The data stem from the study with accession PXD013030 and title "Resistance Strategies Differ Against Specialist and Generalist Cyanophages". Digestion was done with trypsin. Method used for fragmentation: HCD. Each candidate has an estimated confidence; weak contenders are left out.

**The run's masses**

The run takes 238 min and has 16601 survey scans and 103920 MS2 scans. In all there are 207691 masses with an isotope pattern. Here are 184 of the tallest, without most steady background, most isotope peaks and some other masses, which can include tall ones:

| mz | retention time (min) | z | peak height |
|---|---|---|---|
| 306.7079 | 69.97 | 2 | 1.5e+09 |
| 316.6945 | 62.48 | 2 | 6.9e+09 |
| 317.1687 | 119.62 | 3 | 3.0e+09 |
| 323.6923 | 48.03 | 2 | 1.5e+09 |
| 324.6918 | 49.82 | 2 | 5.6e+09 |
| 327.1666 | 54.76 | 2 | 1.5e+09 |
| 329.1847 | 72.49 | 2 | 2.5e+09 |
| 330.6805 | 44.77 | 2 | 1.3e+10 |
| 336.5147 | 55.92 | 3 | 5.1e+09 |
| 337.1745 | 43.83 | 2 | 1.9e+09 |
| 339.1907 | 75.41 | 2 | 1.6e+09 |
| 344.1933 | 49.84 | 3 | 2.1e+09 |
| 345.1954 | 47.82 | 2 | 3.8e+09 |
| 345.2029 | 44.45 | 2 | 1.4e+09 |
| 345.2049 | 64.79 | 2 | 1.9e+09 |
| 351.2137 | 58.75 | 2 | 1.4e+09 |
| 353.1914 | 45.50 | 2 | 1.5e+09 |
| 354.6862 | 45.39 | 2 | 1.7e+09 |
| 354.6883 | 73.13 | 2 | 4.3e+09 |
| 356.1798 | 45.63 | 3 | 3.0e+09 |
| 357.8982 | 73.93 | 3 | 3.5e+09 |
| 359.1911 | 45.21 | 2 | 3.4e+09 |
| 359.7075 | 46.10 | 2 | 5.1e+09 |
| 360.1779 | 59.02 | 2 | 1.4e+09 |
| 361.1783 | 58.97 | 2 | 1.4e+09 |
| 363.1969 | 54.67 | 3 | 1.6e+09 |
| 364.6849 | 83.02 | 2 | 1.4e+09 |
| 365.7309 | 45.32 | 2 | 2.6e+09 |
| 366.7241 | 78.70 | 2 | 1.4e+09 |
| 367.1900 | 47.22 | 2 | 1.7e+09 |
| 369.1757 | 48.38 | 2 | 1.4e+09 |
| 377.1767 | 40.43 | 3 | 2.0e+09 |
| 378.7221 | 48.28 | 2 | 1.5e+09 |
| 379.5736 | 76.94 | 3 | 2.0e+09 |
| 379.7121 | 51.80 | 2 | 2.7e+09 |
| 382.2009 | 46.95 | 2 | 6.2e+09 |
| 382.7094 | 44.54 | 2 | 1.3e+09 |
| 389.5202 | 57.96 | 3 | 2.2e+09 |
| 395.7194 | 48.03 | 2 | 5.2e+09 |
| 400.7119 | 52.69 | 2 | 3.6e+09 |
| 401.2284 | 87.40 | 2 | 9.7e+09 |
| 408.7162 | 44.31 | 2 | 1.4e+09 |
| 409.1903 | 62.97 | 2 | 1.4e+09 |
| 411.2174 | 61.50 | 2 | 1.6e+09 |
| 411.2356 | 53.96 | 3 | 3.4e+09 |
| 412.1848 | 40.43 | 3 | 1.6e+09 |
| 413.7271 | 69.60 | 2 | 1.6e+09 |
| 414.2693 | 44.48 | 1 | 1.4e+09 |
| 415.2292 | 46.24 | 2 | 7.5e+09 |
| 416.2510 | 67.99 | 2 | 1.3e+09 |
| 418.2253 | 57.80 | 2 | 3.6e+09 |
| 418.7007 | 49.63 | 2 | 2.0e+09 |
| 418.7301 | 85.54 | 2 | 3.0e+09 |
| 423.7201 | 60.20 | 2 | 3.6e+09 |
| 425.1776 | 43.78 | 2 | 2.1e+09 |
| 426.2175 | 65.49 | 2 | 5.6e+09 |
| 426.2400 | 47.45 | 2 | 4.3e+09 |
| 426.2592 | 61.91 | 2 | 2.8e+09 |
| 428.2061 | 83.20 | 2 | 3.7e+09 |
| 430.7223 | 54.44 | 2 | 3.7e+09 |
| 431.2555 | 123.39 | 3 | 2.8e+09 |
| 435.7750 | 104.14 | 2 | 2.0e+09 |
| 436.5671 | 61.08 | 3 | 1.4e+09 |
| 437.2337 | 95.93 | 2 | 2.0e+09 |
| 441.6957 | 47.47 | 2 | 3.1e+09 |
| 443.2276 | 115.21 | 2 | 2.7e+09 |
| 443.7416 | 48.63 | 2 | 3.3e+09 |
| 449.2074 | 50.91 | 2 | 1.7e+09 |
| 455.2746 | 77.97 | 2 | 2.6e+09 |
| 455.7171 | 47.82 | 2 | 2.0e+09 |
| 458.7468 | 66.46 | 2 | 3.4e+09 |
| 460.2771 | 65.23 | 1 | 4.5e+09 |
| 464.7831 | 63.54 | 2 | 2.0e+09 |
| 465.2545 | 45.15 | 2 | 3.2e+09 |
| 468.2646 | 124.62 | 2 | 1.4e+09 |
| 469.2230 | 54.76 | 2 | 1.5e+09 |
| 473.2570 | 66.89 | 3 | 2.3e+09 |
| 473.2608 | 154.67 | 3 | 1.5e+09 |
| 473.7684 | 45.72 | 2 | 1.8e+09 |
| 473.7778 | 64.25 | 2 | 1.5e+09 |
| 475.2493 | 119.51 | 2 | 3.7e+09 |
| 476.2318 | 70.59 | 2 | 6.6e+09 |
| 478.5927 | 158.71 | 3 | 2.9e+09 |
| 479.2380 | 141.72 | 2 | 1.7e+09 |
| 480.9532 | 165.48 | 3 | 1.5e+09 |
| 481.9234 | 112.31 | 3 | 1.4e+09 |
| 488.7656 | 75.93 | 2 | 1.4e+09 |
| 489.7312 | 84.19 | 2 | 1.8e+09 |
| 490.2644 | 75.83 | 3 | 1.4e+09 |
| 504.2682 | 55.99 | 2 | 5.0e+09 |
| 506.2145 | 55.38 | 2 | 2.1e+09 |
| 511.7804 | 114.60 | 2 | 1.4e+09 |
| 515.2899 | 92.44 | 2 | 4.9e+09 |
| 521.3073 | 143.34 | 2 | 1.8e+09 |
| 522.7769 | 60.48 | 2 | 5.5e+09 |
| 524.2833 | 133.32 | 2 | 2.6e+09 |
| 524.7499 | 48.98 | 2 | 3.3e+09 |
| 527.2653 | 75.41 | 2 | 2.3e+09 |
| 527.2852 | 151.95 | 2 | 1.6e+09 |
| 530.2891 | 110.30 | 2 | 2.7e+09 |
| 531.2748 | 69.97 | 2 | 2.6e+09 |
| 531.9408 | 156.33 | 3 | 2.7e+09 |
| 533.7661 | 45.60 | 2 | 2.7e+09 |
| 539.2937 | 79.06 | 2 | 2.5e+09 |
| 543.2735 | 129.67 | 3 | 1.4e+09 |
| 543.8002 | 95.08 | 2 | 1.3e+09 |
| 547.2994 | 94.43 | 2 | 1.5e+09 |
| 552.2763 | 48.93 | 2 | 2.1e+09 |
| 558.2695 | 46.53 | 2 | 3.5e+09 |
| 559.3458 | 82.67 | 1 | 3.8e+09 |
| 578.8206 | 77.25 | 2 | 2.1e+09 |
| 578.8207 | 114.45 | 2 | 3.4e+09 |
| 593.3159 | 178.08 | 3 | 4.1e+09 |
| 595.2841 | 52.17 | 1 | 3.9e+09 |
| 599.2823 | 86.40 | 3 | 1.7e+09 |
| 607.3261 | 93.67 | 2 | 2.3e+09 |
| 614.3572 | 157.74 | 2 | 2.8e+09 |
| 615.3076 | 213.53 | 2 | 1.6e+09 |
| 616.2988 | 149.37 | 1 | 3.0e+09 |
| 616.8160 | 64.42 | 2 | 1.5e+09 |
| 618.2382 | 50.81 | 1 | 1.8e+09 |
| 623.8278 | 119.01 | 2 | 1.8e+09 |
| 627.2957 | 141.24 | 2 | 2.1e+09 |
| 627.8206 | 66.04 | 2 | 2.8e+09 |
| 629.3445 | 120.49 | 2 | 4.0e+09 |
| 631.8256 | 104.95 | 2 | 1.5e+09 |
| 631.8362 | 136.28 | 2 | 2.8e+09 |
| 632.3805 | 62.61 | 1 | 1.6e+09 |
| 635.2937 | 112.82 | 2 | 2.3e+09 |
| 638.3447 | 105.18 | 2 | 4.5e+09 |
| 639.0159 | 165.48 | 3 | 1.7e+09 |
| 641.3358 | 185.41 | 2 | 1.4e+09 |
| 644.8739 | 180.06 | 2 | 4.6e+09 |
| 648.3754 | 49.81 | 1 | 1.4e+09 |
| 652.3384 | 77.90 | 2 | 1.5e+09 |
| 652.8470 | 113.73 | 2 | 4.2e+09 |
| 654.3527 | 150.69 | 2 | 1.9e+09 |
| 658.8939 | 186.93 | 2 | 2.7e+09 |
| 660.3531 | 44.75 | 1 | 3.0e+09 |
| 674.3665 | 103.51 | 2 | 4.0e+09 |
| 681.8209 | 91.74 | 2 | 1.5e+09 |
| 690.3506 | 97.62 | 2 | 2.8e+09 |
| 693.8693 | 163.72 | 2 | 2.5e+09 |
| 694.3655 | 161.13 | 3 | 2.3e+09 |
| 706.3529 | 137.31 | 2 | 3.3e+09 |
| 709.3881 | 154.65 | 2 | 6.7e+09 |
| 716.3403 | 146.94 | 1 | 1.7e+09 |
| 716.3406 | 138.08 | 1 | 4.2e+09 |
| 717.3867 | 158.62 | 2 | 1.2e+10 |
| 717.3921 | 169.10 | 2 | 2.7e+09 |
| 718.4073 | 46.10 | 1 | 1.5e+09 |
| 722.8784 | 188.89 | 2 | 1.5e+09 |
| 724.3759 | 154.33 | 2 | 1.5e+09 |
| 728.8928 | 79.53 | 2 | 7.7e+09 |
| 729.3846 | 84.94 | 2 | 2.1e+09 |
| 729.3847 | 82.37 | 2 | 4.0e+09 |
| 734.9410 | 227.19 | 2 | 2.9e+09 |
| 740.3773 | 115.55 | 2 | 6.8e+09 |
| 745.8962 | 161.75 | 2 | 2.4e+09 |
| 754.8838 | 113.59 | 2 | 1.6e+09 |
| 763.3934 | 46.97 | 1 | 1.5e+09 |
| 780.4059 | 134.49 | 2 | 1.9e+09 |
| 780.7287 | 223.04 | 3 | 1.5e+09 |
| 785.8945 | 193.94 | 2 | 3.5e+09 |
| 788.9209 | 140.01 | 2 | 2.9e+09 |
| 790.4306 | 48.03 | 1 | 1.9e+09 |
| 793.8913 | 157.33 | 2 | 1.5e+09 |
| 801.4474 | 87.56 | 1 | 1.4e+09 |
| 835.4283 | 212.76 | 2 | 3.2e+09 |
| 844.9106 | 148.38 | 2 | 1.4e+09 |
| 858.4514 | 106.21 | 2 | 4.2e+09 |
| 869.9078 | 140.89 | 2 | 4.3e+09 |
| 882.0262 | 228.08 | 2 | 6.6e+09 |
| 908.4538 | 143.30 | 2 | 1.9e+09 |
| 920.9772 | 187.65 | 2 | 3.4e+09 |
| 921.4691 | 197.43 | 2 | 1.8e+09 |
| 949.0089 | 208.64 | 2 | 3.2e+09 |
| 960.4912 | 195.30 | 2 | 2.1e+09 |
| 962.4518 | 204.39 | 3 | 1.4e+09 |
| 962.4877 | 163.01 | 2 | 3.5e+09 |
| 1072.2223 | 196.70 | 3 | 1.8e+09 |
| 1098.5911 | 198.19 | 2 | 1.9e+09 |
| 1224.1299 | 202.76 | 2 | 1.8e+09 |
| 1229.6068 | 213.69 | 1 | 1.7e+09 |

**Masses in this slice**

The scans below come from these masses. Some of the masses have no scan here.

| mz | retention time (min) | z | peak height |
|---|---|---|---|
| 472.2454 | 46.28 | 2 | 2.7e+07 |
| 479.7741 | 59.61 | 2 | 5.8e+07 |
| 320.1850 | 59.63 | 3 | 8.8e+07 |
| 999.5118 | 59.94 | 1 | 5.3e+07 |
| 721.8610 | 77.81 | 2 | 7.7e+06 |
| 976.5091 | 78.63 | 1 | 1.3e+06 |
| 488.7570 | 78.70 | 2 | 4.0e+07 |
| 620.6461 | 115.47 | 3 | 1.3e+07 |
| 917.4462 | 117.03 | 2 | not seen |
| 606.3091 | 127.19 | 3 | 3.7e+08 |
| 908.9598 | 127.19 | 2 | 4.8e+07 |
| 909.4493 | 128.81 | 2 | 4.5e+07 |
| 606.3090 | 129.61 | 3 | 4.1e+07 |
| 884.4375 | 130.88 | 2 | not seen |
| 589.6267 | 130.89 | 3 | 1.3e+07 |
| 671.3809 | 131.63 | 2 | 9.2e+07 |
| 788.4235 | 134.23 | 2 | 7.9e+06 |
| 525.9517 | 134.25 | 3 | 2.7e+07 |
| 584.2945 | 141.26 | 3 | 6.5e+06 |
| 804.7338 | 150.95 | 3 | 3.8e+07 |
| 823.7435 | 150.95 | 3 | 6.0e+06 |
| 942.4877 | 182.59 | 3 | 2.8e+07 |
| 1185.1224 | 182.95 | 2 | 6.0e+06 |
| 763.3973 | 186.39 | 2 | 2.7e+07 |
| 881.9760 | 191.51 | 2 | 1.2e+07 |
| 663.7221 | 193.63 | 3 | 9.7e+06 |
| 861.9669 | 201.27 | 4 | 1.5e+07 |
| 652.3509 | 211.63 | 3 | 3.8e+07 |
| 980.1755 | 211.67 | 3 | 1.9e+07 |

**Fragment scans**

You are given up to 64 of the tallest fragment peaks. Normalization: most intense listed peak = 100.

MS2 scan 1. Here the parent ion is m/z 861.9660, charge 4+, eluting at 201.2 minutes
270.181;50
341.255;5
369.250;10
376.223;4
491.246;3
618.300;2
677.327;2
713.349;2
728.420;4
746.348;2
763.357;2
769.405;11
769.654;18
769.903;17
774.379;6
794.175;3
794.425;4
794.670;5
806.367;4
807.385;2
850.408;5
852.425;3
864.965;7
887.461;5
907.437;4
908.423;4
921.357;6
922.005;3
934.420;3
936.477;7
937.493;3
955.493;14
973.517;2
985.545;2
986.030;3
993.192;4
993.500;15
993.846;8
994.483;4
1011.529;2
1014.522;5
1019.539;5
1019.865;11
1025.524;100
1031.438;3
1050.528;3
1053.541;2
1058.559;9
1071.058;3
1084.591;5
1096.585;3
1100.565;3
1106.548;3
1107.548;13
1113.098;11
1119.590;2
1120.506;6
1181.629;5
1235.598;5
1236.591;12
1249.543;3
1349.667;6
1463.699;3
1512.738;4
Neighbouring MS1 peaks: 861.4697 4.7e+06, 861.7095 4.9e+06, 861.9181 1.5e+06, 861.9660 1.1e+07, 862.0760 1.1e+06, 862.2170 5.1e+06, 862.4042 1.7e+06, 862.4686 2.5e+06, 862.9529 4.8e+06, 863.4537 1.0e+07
Best match: GVIVPLGSTEQHGPTGAIGTDALTAEAVALEVGRR isolated at M+2
Match confidence: fairly confident, 90%
Next best: none
Annotation: 728.42 y14 2+, 864.97 y17 2+, 985.55 y20 2+, 1084.59 y22 2+, 1113.10 y23 2+, 1181.63 y24 2+, 936.48 y28 3+, 955.49 y29 3+, 993.19 y30 3+, 1025.52 y31 3+, 1058.56 y32 3+, 794.18 y32 4+, 270.18 b3, 369.25 b4, 341.26 a4, 794.43 y32 4+ isotope, 794.67 y32 4+ 2nd isotope

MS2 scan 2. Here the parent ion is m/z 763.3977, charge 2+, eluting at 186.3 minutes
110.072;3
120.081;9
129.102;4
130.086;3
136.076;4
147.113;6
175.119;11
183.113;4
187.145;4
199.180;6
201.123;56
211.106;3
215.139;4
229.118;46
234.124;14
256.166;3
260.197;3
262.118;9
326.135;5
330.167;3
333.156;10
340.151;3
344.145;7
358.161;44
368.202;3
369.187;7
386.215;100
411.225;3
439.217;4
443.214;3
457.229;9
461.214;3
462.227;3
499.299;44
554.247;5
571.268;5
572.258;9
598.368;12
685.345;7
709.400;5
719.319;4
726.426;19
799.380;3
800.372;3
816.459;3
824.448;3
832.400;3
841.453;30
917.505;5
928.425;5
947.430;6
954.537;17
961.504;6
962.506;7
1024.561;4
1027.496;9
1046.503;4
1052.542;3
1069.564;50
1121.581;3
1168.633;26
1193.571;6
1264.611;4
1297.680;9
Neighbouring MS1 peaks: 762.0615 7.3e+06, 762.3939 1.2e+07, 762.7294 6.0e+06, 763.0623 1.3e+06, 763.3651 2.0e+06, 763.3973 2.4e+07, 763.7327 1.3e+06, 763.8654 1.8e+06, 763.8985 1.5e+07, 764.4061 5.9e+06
Best match: DLEVDLDQVLPNR
Match confidence: confident, 99%
Next best: none
Annotation: 175.12 y1, 386.22 y3, 499.30 y4, 598.37 y5, 726.43 y6, 841.45 y7, 954.54 y8, 1069.56 y9, 1168.63 y10, 1297.68 y11, 229.12 b2, 358.16 b3, 457.23 b4, 572.26 b5, 685.35 b6, 800.37 b7, 928.43 b8, 1027.50 b9, 368.20 y3-H2O, 369.19 y3-NH3, 709.40 y6-NH3, 1052.54 y9-NH3, 211.11 b2-H2O, 340.15 b3-H2O, 439.22 b4-H2O, 554.25 b5-H2O, 201.12 a2, 330.17 a3, 326.14 int(EVD-H2O), 344.15 int(EVD), 443.21 int(VDLD)

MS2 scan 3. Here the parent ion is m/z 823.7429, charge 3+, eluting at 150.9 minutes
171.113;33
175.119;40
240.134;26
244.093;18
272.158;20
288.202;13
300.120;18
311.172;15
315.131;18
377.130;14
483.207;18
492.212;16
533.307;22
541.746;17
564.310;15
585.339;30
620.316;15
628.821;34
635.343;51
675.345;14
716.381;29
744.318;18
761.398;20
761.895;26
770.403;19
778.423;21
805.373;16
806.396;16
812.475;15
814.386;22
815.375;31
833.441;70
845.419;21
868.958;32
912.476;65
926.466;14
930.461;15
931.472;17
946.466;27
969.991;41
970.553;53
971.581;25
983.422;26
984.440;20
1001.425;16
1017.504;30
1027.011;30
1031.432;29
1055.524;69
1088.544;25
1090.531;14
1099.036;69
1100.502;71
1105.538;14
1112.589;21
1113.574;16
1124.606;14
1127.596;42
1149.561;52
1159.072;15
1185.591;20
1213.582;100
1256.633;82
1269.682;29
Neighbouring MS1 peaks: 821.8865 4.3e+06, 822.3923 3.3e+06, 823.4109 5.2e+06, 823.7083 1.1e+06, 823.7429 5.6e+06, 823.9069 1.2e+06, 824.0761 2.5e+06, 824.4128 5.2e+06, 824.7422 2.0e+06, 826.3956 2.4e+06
Best match: [Carbamidomethyl]-GERPQSDSSVIPAAATEMPAELR
Match confidence: tentative, 40%
Next best: GE[Carbamidomethyl]RPQSDSSVIPAAATEMPAELR [doubtful, 20%]
Too few site-determining ions to place the modification firmly.
Annotation for the leading candidate: 175.12 y1, 288.20 y2, 585.34 y5, 716.38 y6, 845.42 y7, 946.47 y8, 1017.50 y9, 1088.54 y10, 1256.63 y12, 628.82 y12 2+, 778.42 y15 2+, 1113.57 y21 2+, 244.09 b2, 1001.43 b9, 1100.50 b10, 1213.58 b11, 1027.01 y20-NH3 2+, 983.42 b9-H2O, 492.21 b9-H2O 2+, 541.75 b10-H2O 2+, 1185.59 a11, 240.13 int(PAA), 311.17 int(PAAA), 377.13 int(SDSS)

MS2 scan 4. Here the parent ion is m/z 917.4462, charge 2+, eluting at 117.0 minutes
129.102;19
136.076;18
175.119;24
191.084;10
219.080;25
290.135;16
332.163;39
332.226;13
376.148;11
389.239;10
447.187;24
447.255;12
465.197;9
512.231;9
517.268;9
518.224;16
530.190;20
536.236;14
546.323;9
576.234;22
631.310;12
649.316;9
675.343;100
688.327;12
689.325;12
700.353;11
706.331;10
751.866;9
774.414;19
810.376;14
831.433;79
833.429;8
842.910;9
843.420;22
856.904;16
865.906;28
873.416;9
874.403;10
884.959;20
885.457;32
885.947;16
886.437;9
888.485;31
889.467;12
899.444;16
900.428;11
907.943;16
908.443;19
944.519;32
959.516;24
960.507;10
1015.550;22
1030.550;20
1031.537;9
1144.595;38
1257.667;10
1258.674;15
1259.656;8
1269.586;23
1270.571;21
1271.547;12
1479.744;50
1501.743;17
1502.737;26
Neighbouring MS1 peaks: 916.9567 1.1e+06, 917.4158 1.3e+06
Best match: M[Oxidation]AIDEINAAGGVEVDGKK isolated at M+1
Match confidence: tentative, 50%
Next best: M[Oxidation]AIDEIN[Deamidated]AAGGVEVDGKK [doubtful, 20%]
Deamidation and a 13C precursor both add about 1 Da.
Annotation for the leading candidate: 332.23 y3, 447.26 y4, 546.32 y5, 888.49 y9, 959.52 y10, 1030.55 y11, 1144.60 y12, 1257.67 y13, 1501.74 y15, 219.08 b2, 332.16 b3, 447.19 b4, 576.23 b5, 689.33 b6, 874.40 b8, 129.10 y1-H2O, 512.23 b5-CH4SO, 1269.59 b13-H2O, 1270.57 b13-NH3, 191.08 a2, 884.96 prec-CH4SO 2+, 907.94 prec-H2O 2+, 908.44 prec-NH3 2+, 885.46 prec-CH4SO 2+ isotope, 1258.67 y13 isotope, 1502.74 y15 isotope

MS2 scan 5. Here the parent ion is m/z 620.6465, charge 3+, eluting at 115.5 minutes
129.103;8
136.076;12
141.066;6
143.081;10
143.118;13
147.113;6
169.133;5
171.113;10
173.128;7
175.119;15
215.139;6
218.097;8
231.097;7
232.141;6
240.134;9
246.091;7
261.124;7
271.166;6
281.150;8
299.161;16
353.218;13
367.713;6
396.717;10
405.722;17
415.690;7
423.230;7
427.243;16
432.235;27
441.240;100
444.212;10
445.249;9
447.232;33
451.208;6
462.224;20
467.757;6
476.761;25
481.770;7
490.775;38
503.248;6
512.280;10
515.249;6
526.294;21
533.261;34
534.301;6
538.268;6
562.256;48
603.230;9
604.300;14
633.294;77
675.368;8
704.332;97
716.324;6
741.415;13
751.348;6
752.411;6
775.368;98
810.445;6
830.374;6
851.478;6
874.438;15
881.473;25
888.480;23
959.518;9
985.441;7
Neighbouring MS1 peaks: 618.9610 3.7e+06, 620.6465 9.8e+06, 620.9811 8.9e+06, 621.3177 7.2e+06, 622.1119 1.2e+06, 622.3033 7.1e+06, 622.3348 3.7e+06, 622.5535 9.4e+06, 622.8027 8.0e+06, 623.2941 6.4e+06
Best match: [Carbamyl]-MAIDEINAAGGVEVDGKK
Match confidence: doubtful, 35%
Next best: none
Annotation: 147.11 y1, 675.37 y6, 888.48 y9, 959.52 y10, 246.09 b2, 716.32 b6, 830.37 b7, 129.10 y1-H2O, 218.10 a2

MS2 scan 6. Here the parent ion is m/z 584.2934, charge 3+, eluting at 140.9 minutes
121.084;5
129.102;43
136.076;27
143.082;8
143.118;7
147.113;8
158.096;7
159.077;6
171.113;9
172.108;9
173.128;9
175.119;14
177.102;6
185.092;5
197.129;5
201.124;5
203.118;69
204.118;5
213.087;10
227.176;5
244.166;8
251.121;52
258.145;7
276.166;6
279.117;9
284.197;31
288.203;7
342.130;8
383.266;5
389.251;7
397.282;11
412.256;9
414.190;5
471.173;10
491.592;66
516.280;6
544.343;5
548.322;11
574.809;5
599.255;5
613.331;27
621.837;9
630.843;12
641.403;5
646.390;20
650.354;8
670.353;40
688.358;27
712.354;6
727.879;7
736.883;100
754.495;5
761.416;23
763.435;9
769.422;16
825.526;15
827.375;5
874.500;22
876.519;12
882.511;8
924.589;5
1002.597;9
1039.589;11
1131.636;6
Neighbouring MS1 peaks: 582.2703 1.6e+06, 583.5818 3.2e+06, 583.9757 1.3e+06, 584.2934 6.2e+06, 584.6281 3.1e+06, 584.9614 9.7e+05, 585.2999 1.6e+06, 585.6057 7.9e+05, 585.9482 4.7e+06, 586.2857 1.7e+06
Best match: FMPDEEKLDSGLITR
Match confidence: confident, 99%
Next best: none
Annotation: 175.12 y1, 276.17 y2, 389.25 y3, 646.39 y6, 761.42 y7, 874.50 y8, 1002.60 y9, 1131.64 y10, 630.84 y11 2+, 688.36 y12 2+, 736.88 y13 2+, 491.59 y13 3+, 279.12 b2, 621.84 y11-H2O 2+, 727.88 y13-H2O 2+, 251.12 a2, 258.15 int(SGL), 284.20 int(GLI), 342.13 int(PDE), 471.17 int(PDEE), 712.35 int(PDEEKL)

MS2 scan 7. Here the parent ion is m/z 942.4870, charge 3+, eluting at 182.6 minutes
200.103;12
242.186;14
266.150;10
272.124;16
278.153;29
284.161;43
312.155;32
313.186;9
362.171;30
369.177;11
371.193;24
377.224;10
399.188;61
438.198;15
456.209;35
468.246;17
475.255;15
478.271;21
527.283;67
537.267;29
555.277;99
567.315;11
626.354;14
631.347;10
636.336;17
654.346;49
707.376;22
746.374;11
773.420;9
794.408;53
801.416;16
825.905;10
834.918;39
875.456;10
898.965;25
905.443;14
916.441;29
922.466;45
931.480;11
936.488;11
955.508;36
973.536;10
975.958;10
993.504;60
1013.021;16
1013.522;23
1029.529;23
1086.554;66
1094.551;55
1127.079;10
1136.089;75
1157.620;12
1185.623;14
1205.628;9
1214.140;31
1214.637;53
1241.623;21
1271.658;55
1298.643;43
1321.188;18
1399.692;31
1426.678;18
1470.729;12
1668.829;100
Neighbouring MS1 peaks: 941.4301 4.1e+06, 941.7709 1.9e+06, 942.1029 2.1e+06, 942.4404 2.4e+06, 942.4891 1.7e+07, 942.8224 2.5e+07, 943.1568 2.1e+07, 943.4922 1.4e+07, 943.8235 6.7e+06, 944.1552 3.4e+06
Best match: SPVDGVVFDLKPTATGFTAQSTQTVMK
Match confidence: confident, 99%
Next best: none
Annotation: 278.15 y2, 377.22 y3, 478.27 y4, 707.38 y6, 794.41 y7, 922.47 y8, 993.50 y9, 1094.55 y10, 1241.62 y11, 1298.64 y12, 1399.69 y13, 1470.73 y14, 1668.83 y16, 834.92 y16 2+, 898.97 y17 2+, 955.51 y18 2+, 1013.02 y19 2+, 1086.55 y20 2+, 1136.09 y21 2+, 1185.62 y22 2+, 1214.14 y23 2+, 1271.66 y24 2+, 1321.19 y25 2+, 284.16 b3, 399.19 b4, 456.21 b5, 555.28 b6, 654.35 b7, 801.42 b8, 916.44 b9, 1029.53 b10, 1157.62 b11, 905.44 y8-NH3, 825.91 y16-H2O 2+, 1127.08 y21-H2O 2+, 1205.63 y23-NH3 2+, 266.15 b3-H2O, 438.20 b5-H2O, 537.27 b6-H2O, 636.34 b7-H2O, 371.19 a4, 527.28 a6, 626.35 a7, 773.42 a8, 936.49 prec-H2O 3+, 200.10 int(AQ), 242.19 int(LK), 272.12 int(VDG), 312.16 int(PVD), 362.17 int(VFD), 369.18 int(PVDG), 468.25 int(PVDGV), 475.26 int(VFDL), 567.32 int(PVDGVV), 1013.52 y19 2+ isotope, 1214.64 y23 2+ isotope

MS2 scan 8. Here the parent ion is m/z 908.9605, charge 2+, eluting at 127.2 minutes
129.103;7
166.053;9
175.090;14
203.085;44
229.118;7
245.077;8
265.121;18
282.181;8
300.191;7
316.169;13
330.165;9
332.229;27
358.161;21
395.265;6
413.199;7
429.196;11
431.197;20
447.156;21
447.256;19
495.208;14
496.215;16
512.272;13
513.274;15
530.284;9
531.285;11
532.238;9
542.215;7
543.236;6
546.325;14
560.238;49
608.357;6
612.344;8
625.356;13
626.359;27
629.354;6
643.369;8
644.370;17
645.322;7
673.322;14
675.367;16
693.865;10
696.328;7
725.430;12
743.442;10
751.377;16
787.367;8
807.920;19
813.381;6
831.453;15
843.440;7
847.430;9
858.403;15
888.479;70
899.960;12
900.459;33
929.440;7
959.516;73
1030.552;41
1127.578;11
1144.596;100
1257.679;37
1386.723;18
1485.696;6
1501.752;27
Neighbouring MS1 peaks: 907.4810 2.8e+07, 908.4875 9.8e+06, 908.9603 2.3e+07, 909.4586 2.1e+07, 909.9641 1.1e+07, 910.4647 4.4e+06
Best match: MAIDEINAAGGVEVDGKK
Match confidence: confident, 99%
Next best: none
Annotation: 332.23 y3, 447.26 y4, 546.33 y5, 675.37 y6, 831.45 y8, 888.48 y9, 959.52 y10, 1030.55 y11, 1144.60 y12, 1257.68 y13, 1386.72 y14, 693.87 y14 2+, 1501.75 y15, 751.38 y15 2+, 807.92 y16 2+, 843.44 y17 2+, 203.09 b2, 316.17 b3, 431.20 b4, 560.24 b5, 673.32 b6, 787.37 b7, 858.40 b8, 929.44 b9, 1485.70 b15, 129.10 y1-H2O, 1127.58 y12-NH3, 175.09 a2, 899.96 prec-H2O 2+, 229.12 int(ID), 245.08 int(DE), 358.16 int(IDE), 429.20 int(AIDE)

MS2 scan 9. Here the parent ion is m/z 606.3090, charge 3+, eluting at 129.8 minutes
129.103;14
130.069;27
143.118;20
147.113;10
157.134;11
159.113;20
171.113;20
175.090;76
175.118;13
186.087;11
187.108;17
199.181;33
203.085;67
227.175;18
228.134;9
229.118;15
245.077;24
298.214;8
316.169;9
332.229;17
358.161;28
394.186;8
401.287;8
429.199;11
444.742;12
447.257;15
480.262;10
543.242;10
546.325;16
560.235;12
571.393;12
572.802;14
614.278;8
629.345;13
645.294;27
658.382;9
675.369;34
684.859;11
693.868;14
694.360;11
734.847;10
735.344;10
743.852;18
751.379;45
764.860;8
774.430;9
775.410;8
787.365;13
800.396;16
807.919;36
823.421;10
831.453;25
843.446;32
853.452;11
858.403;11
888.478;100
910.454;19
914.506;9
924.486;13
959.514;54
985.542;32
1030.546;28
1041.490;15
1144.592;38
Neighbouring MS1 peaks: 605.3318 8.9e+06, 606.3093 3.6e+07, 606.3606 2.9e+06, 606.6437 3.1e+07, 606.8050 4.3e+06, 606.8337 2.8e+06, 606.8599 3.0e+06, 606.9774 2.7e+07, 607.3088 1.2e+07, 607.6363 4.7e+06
Same neutral mass as scan 8, at another charge, but 3 min later. The peaks in common include scan 8's y9, y10, y11, y12, y14 2+, y15 2+, y16 2+ and y17 2+.
Best match: MAIDEINAAGGVEVDGKK
Match confidence: confident, 99%
Next best: none
Annotation: 147.11 y1, 332.23 y3, 447.26 y4, 546.33 y5, 675.37 y6, 774.43 y7, 831.45 y8, 888.48 y9, 444.74 y9 2+, 959.51 y10, 480.26 y10 2+, 1030.55 y11, 1144.59 y12, 572.80 y12 2+, 629.35 y13 2+, 693.87 y14 2+, 751.38 y15 2+, 807.92 y16 2+, 843.45 y17 2+, 203.09 b2, 316.17 b3, 560.24 b5, 787.37 b7, 858.40 b8, 129.10 y1-H2O, 684.86 y14-H2O 2+, 175.09 a2, 186.09 int(NA), 228.13 int(IN), 229.12 int(ID), 245.08 int(DE), 358.16 int(IDE), 429.20 int(AIDE)

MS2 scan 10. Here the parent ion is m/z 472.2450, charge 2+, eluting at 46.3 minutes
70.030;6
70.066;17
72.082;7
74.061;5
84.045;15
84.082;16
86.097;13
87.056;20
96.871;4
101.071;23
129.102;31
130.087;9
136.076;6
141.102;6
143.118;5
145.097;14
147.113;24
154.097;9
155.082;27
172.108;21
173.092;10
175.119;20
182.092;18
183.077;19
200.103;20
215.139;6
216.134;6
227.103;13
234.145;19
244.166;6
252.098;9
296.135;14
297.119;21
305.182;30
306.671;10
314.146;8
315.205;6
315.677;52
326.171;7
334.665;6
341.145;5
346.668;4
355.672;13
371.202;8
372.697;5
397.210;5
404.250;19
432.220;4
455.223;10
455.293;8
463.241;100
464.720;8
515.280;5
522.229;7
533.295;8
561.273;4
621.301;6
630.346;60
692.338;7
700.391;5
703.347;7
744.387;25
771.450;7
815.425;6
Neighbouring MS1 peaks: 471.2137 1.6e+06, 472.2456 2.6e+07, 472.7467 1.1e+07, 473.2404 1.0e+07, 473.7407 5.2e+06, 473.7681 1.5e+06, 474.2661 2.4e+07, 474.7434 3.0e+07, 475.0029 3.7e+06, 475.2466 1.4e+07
Best match: QANPEVASK
Match confidence: confident, 99%
Next best: none
Annotation: 147.11 y1, 234.15 y2, 305.18 y3, 404.25 y4, 533.30 y5, 630.35 y6, 315.68 y6 2+, 744.39 y7, 372.70 y7 2+, 815.43 y8, 200.10 b2, 314.15 b3, 129.10 y1-H2O, 130.09 y1-NH3, 216.13 y2-H2O, 515.28 y5-H2O, 306.67 y6-H2O 2+, 182.09 b2-H2O, 183.08 b2-NH3, 296.14 b3-H2O, 297.12 b3-NH3, 522.23 b5-H2O, 621.30 b6-H2O, 692.34 b7-H2O, 101.07 a1, 172.11 a2, 463.24 prec-H2O 2+, 227.10 int(PE), 326.17 int(PEV), 341.15 int(NPE), 397.21 int(PEVA), 70.07 P immonium, 72.08 V immonium, 84.05 E-H2O immonium, 84.08 K-NH3 immonium, 87.06 N immonium

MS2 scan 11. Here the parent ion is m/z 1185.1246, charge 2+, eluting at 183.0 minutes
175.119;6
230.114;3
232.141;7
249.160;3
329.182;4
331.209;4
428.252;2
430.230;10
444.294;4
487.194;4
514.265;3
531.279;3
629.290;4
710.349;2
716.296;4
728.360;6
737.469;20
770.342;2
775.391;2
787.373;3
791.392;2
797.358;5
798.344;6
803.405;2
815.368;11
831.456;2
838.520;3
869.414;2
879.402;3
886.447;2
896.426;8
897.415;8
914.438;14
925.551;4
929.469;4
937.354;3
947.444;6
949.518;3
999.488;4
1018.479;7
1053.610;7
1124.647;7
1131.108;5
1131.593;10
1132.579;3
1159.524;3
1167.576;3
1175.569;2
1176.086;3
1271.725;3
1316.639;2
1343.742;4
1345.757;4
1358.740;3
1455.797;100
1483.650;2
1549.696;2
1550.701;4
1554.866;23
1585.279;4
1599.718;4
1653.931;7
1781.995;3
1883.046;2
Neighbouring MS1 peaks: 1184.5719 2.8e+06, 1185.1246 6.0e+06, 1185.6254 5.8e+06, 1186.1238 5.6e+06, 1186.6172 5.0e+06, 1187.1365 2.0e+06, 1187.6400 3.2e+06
Best match: WDGQTQVVPSFAGASTPPVIVGR
Match confidence: fairly confident, 90%
Next best: none
Annotation: 175.12 y1, 232.14 y2, 331.21 y3, 444.29 y4, 737.47 y7, 838.52 y8, 925.55 y9, 1053.61 y11, 1124.65 y12, 1271.73 y13, 1358.74 y14, 1455.80 y15, 1554.87 y16, 1653.93 y17, 1782.00 y18, 1883.05 y19, 487.19 b4, 716.30 b6, 815.37 b7, 914.44 b8, 1316.64 b12, 797.36 b7-H2O, 798.34 b7-NH3, 896.43 b8-H2O, 897.42 b8-NH3, 787.37 a7, 886.45 a8, 230.11 int(QT), 329.18 int(TQV), 428.25 int(TQVV)

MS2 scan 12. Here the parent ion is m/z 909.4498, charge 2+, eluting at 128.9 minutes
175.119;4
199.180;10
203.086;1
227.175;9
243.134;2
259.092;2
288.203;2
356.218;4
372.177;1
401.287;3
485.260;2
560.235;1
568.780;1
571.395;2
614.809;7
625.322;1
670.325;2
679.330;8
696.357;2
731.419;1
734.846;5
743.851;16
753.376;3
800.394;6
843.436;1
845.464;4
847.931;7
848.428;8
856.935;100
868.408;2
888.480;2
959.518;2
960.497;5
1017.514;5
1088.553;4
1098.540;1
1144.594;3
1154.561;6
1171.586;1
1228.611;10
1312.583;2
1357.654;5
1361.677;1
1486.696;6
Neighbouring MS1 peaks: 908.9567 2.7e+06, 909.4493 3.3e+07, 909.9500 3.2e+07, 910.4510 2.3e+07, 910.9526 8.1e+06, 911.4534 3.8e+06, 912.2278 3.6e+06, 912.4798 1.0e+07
Best match: MAIDEINAAGGVEVDGKK isolated at M+1
Match confidence: tentative, 50%
Next best: MAIDEIN[Deamidated]AAGGVEVDGKK [doubtful, 10%]
Deamidation and a 13C precursor both add about 1 Da.
Annotation for the leading candidate: 888.48 y9, 959.52 y10, 1144.59 y12, 843.44 y17 2+, 203.09 b2, 560.24 b5

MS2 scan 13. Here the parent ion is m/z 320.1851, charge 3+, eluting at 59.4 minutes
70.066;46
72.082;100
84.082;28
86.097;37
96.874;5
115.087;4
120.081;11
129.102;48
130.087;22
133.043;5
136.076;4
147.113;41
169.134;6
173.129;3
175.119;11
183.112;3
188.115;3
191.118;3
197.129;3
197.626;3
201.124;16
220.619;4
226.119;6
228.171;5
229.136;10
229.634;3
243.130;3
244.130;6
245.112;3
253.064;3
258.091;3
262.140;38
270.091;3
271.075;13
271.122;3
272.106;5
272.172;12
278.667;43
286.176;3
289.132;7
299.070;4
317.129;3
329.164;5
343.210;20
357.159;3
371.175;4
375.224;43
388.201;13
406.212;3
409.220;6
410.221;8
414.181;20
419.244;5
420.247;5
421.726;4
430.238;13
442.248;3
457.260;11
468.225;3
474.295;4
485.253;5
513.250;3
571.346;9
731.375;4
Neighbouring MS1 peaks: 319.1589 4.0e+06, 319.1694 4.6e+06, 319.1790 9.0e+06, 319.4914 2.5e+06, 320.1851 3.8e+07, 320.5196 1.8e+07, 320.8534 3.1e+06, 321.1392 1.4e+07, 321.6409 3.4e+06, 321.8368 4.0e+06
Best match: VKC[Carbamidomethyl]PVLDK
Match confidence: confident, 99%
Next best: none
Annotation: 147.11 y1, 262.14 y2, 375.22 y3, 188.12 y3 2+, 474.30 y4, 571.35 y5, 286.18 y5 2+, 191.12 y5 3+, 731.38 y6, 430.24 y7 2+, 228.17 b2, 388.20 b3, 485.25 b4, 243.13 b4 2+, 129.10 y1-H2O, 130.09 y1-NH3, 244.13 y2-H2O, 245.11 y2-NH3, 229.14 y4-NH3 2+, 421.73 y7-NH3 2+, 371.18 b3-NH3, 468.23 b4-NH3, 457.26 a4, 169.13 int(PV-CO), 197.13 int(PV), 258.09 int(C[Carbamidomethyl]P), 289.13 int(KC[Carbamidomethyl]), 357.16 int(C[Carbamidomethyl]PV), 70.07 P immonium, 72.08 V immonium, 84.08 K-NH3 immonium, 86.10 L/I immonium, 133.04 C(cam) immonium

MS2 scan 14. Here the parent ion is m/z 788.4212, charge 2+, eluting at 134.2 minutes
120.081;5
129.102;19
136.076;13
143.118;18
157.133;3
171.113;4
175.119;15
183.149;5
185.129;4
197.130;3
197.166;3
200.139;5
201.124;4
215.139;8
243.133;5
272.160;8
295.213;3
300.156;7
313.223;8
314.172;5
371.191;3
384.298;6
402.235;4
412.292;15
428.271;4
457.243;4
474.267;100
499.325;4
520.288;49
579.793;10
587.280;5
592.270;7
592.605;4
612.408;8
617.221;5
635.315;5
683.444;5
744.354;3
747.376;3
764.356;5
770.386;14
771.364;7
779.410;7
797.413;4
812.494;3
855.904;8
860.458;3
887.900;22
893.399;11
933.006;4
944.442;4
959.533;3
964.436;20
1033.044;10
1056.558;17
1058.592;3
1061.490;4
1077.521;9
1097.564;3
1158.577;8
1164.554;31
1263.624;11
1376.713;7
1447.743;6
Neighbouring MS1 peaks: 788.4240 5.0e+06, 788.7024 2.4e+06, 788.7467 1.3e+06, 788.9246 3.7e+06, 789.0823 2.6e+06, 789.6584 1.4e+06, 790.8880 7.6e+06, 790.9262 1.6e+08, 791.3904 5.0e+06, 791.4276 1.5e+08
Best match: KALVSLAEEDPTFR
Match confidence: confident, 99%
Next best: none
Annotation: 175.12 y1, 520.29 y4, 635.32 y5, 764.36 y6, 893.40 y7, 964.44 y8, 1077.52 y9, 1164.55 y10, 1263.62 y11, 1376.71 y12, 1447.74 y13, 200.14 b2, 313.22 b3, 412.29 b4, 499.33 b5, 612.41 b6, 683.44 b7, 812.49 b8, 1056.56 b10, 295.21 b3-H2O, 384.30 a4, 779.41 prec-H2O 2+, 157.13 int(AL-CO), 185.13 int(AL), 201.12 int(SL), 272.16 int(SLA), 314.17 int(LAE), 120.08 F immonium

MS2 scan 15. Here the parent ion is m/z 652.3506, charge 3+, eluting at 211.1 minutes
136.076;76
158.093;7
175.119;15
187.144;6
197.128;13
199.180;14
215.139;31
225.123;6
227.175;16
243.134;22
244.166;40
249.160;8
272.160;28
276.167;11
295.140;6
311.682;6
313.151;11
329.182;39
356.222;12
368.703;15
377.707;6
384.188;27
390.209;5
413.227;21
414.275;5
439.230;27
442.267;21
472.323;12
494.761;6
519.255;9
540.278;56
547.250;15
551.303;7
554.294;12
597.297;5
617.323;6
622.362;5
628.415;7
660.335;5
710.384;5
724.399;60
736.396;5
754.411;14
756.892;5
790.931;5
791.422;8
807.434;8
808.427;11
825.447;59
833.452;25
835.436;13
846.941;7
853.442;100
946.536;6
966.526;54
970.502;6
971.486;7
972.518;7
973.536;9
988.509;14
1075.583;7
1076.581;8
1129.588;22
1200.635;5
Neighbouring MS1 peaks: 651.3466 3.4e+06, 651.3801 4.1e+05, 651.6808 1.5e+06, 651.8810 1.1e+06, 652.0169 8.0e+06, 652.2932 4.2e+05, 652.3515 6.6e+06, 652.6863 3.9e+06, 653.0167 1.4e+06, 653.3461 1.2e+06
Best match: unassigned

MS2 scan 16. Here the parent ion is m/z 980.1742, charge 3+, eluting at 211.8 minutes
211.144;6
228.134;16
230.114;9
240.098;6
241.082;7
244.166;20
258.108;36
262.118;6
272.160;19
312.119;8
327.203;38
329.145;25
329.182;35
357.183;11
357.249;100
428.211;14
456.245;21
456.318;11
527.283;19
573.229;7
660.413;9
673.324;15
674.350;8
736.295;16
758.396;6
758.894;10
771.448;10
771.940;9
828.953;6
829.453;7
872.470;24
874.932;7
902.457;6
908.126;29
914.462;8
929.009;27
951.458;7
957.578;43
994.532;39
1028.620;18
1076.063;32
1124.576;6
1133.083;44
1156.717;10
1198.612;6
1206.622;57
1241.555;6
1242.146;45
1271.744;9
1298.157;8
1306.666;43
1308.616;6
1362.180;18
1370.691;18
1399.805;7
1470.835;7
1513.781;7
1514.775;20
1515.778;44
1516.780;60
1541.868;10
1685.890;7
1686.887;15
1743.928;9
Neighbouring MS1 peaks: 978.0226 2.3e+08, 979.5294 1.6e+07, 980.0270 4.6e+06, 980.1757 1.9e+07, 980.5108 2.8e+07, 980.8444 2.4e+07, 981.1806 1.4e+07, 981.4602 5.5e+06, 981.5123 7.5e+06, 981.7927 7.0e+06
Best match: VVQEAFNYMLSDAAQDKAPSLGFVPLK
Match confidence: confident, 99%
Next best: none
Annotation: 357.25 y3, 456.32 y4, 660.41 y6, 957.58 y9, 1028.62 y10, 1156.72 y11, 1271.74 y12, 1399.81 y13, 1470.84 y14, 1541.87 y15, 771.45 y15 2+, 828.95 y16 2+, 1743.93 y17, 872.47 y17 2+, 929.01 y18 2+, 994.53 y19 2+, 1076.06 y20 2+, 1133.08 y21 2+, 1206.62 y22 2+, 1242.15 y23 2+, 1306.67 y24 2+, 1370.69 y25 2+, 327.20 b3, 456.25 b4, 527.28 b5, 674.35 b6, 951.46 b8, 1124.58 y21-NH3 2+, 1298.16 y24-NH3 2+, 1362.18 y25-NH3 2+, 211.14 int(PL), 228.13 int(VQ), 230.11 int(QE-CO), 240.10 int(QE-H2O), 258.11 int(QE), 262.12 int(FN), 329.15 int(QEA), 829.45 y16 2+ isotope

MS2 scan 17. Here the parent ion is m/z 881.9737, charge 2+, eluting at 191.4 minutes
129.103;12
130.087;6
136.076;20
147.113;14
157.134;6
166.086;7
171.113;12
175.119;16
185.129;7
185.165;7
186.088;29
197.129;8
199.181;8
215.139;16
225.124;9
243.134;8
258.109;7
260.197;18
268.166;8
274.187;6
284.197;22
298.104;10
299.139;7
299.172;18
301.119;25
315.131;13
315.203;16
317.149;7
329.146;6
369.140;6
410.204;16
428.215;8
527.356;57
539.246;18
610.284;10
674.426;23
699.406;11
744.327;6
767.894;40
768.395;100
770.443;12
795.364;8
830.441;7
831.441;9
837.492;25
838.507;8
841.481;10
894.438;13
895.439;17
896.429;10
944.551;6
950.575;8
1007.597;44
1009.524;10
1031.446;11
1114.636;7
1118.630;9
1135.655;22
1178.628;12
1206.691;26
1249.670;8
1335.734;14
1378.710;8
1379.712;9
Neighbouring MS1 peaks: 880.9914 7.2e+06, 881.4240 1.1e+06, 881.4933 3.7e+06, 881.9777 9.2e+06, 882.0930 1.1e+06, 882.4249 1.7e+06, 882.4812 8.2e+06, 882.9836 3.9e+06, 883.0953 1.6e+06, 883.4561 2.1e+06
Best match: ELGQEAQGLYFPAVLK
Match confidence: confident, 99%
Next best: none
Annotation: 147.11 y1, 260.20 y2, 527.36 y5, 674.43 y6, 837.49 y7, 950.58 y8, 1007.60 y9, 1135.66 y10, 1206.69 y11, 1335.73 y12, 243.13 b2, 428.22 b4, 129.10 y1-H2O, 130.09 y1-NH3, 1118.63 y10-NH3, 225.12 b2-H2O, 410.20 b4-H2O, 539.25 b5-H2O, 610.28 b6-H2O, 795.36 b8-H2O, 215.14 a2, 268.17 int(PAV), 284.20 int(AVL), 299.17 int(LGQ), 315.13 int(GQE), 329.15 int(QEA), 136.08 Y immonium

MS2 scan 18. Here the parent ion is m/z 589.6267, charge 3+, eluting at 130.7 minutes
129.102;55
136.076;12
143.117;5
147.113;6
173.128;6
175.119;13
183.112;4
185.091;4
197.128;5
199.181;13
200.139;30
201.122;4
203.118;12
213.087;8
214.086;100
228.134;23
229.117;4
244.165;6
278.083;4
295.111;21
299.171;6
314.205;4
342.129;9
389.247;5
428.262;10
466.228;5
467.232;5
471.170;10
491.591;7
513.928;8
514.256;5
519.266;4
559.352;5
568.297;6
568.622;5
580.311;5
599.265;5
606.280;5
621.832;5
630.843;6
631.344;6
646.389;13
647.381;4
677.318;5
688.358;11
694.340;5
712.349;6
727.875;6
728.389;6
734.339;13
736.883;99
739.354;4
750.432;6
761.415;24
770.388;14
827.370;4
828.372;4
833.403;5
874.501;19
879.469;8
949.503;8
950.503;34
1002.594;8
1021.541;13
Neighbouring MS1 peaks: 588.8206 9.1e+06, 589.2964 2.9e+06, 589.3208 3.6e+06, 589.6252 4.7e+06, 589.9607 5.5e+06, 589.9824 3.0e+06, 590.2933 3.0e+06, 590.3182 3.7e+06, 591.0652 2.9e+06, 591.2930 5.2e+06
Relative to scan 6, this peptide measures about 16.00 Da heavier. Shared peaks include that scan's y6, y7, y8, y9, y11 2+, y12 2+, y13 2+ and y13 3+. Moved by the same mass: scan 6's b2 to 295.11.
Best match: FM[Oxidation]PDEEKLDSGLITR
Match confidence: confident, 99%
Next best: none
Annotation: 175.12 y1, 389.25 y3, 559.35 y5, 646.39 y6, 761.42 y7, 874.50 y8, 1002.59 y9, 630.84 y11 2+, 688.36 y12 2+, 736.88 y13 2+, 491.59 y13 3+, 295.11 b2, 621.83 y11-H2O 2+, 727.88 y13-H2O 2+, 568.30 prec-CH4SO 3+, 342.13 int(PDE), 471.17 int(PDEE), 599.27 int(PDEEK), 712.35 int(PDEEKL), 631.34 y11 2+ isotope

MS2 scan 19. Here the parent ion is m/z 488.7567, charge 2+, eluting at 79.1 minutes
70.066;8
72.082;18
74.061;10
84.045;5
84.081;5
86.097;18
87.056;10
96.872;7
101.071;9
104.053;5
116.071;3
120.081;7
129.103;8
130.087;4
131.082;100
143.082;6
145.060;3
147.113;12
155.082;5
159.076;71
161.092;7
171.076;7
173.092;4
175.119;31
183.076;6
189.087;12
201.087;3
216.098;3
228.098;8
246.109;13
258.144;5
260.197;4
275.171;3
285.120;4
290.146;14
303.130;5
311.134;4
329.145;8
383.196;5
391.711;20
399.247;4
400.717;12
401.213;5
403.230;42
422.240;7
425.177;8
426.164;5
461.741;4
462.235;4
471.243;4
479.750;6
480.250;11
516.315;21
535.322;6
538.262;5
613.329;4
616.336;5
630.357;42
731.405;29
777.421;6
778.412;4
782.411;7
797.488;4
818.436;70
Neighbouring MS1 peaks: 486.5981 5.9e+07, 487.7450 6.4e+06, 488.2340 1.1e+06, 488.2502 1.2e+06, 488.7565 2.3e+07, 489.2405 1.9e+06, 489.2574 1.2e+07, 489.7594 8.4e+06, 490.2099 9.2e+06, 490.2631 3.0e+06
Best match: SASTNILDR
Match confidence: confident, 99%
Next best: none
Annotation: 175.12 y1, 290.15 y2, 403.23 y3, 516.32 y4, 630.36 y5, 731.41 y6, 818.44 y7, 159.08 b2, 246.11 b3, 613.33 y5-NH3, 400.72 y7-H2O 2+, 401.21 y7-NH3 2+, 228.10 b3-H2O, 329.15 b4-H2O, 131.08 a2, 479.75 prec-H2O 2+, 161.09 int(ST-CO), 171.08 int(ST-H2O), 189.09 int(ST), 216.10 int(TN), 285.12 int(STN-H2O), 303.13 int(STN), 74.06 T immonium, 86.10 L/I immonium, 87.06 N immonium

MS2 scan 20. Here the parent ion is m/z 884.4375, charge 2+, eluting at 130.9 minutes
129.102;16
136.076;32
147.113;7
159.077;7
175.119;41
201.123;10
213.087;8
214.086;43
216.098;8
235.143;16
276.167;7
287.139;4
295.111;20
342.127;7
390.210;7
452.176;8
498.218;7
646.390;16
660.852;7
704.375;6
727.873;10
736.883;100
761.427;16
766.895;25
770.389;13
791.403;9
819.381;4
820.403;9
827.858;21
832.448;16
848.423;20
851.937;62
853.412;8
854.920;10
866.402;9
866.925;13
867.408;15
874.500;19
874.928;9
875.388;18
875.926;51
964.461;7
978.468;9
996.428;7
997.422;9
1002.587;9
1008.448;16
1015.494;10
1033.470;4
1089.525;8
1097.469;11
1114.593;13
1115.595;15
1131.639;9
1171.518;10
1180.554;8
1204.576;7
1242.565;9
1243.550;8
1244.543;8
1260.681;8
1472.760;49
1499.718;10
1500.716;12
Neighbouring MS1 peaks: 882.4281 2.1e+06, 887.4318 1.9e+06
Best match: FM[Oxidation]PDEEKLDSGLITR isolated at M+1
Match confidence: confident, 99%
Next best: none
Annotation: 175.12 y1, 276.17 y2, 646.39 y6, 874.50 y8, 1002.59 y9, 1131.64 y10, 1260.68 y11, 1472.76 y13, 736.88 y13 2+, 295.11 b2, 727.87 y13-H2O 2+, 851.94 prec-CH4SO 2+, 874.93 prec-H2O 2+, 342.13 int(PDE)

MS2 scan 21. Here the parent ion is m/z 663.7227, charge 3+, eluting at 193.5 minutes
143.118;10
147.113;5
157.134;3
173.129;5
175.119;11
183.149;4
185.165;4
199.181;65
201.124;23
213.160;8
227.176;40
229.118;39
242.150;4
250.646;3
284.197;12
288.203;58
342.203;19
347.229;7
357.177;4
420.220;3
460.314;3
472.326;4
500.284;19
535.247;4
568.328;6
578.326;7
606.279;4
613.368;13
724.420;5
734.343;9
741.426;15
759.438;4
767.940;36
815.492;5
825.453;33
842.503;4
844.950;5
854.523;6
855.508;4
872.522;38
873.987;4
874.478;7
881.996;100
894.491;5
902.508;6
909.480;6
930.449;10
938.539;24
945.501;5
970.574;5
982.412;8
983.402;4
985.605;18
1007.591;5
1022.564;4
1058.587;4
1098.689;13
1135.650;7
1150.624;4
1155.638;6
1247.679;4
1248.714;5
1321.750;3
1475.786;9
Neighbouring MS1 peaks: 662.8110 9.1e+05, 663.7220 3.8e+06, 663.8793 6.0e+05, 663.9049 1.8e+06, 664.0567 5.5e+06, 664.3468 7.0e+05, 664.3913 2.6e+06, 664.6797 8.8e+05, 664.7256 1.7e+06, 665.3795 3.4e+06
Best match: ILLDGRPIEQLQLPDLR
Match confidence: confident, 99%
Next best: none
Annotation: 175.12 y1, 288.20 y2, 500.28 y4, 250.65 y4 2+, 613.37 y5, 741.43 y6, 1321.75 y11, 767.94 y13 2+, 825.45 y14 2+, 882.00 y15 2+, 938.54 y16 2+, 227.18 b2, 1007.59 b9, 1135.65 b10, 568.33 b10 2+, 199.18 a2, 201.12 int(LD-CO), 229.12 int(LD), 242.15 int(QL), 342.20 int(LLD)

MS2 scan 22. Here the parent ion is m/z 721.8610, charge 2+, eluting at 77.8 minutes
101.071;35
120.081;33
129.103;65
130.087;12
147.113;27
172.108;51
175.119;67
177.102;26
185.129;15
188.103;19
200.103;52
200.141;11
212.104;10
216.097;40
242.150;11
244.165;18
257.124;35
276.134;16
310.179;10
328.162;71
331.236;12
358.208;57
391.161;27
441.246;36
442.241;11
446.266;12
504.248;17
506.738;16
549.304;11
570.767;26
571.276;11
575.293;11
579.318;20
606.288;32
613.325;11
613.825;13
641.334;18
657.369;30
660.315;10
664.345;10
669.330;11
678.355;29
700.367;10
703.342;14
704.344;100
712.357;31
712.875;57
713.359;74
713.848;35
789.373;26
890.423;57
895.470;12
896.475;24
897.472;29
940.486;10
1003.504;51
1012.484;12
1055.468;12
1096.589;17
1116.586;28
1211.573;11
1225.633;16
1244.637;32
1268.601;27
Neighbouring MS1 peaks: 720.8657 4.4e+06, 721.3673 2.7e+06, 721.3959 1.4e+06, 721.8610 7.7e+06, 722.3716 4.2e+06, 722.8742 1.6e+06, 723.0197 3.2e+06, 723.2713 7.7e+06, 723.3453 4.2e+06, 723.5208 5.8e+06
Best match: RGVEAQPWTQDR
Match confidence: fairly confident, 90%
Next best: none
Annotation: 175.12 y1, 442.24 b4, 641.33 b6, 1268.60 b11, 1211.57 y10-H2O, 606.29 y10-H2O 2+, 504.25 b9-H2O 2+, 713.36 prec-NH3 2+, 101.07 Q immonium

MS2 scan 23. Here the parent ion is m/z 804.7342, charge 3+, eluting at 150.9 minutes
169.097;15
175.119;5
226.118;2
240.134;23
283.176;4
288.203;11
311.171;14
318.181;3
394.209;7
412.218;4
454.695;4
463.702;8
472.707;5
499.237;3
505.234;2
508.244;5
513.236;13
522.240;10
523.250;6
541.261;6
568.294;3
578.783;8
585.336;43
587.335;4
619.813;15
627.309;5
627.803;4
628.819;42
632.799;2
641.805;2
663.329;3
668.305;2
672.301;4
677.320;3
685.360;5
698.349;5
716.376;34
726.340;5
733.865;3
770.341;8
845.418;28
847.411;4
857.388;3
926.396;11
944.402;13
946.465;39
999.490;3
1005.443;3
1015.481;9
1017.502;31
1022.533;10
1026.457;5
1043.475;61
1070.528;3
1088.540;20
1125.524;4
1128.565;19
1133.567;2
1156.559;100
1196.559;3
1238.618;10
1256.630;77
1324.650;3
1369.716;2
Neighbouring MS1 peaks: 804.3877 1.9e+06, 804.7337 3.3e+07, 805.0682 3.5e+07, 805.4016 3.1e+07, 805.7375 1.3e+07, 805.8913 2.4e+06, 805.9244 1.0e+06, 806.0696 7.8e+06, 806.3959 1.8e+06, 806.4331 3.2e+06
Best match: GERPQSDSSVIPAAATEMPAELR
Match confidence: confident, 99%
Next best: none
Annotation: 175.12 y1, 288.20 y2, 585.34 y5, 716.38 y6, 845.42 y7, 946.47 y8, 1017.50 y9, 1088.54 y10, 1256.63 y12, 628.82 y12 2+, 1369.72 y13, 685.36 y13 2+, 770.34 b7, 944.40 b9, 472.71 b9 2+, 1043.48 b10, 522.24 b10 2+, 1156.56 b11, 578.78 b11 2+, 627.31 b12 2+, 1324.65 b13, 698.35 b14 2+, 733.87 b15 2+, 999.49 y9-H2O, 1070.53 y10-H2O, 1238.62 y12-H2O, 619.81 y12-H2O 2+, 926.40 b9-H2O, 463.70 b9-H2O 2+, 1026.46 b10-NH3, 513.24 b10-H2O 2+, 1015.48 a10, 1128.57 a11, 169.10 int(PA), 226.12 int(PQ), 240.13 int(PAA), 311.17 int(PAAA), 412.22 int(PAAAT), 541.26 int(PAAATE)

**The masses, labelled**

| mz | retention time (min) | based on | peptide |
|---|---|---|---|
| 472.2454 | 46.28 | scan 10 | QANPEVASK |
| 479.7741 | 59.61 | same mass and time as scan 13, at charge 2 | VKC[Carbamidomethyl]PVLDK |
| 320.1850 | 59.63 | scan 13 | VKC[Carbamidomethyl]PVLDK |
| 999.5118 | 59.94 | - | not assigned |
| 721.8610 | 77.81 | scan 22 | RGVEAQPWTQDR |
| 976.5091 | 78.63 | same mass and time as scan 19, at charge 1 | SASTNILDR |
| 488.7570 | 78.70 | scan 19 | SASTNILDR |
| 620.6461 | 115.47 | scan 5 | [Carbamyl]-MAIDEINAAGGVEVDGKK (only a guess) |
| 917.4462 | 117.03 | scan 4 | M[Oxidation]AIDEINAAGGVEVDGKK isolated at M+1 (uncertain) |
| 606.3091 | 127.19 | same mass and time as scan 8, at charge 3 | MAIDEINAAGGVEVDGKK |
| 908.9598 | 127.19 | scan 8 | MAIDEINAAGGVEVDGKK |
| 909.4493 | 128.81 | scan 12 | MAIDEINAAGGVEVDGKK isolated at M+1 (uncertain) |
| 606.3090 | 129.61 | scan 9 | MAIDEINAAGGVEVDGKK |
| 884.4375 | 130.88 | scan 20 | FM[Oxidation]PDEEKLDSGLITR isolated at M+1 |
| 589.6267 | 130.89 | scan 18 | FM[Oxidation]PDEEKLDSGLITR |
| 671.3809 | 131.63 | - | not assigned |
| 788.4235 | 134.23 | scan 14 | KALVSLAEEDPTFR |
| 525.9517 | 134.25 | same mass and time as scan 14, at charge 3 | KALVSLAEEDPTFR |
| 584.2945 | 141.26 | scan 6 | FMPDEEKLDSGLITR |
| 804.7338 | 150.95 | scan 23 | GERPQSDSSVIPAAATEMPAELR |
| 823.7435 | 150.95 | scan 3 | [Carbamidomethyl]-GERPQSDSSVIPAAATEMPAELR (only a guess) |
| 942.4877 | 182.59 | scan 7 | SPVDGVVFDLKPTATGFTAQSTQTVMK |
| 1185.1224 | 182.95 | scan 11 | WDGQTQVVPSFAGASTPPVIVGR |
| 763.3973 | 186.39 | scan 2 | DLEVDLDQVLPNR |
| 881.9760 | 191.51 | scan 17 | ELGQEAQGLYFPAVLK |
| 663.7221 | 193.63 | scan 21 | ILLDGRPIEQLQLPDLR |
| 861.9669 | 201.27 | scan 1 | GVIVPLGSTEQHGPTGAIGTDALTAEAVALEVGRR isolated at M+2 |
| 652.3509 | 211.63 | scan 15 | not assigned |
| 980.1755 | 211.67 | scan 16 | VVQEAFNYMLSDAAQDKAPSLGFVPLK |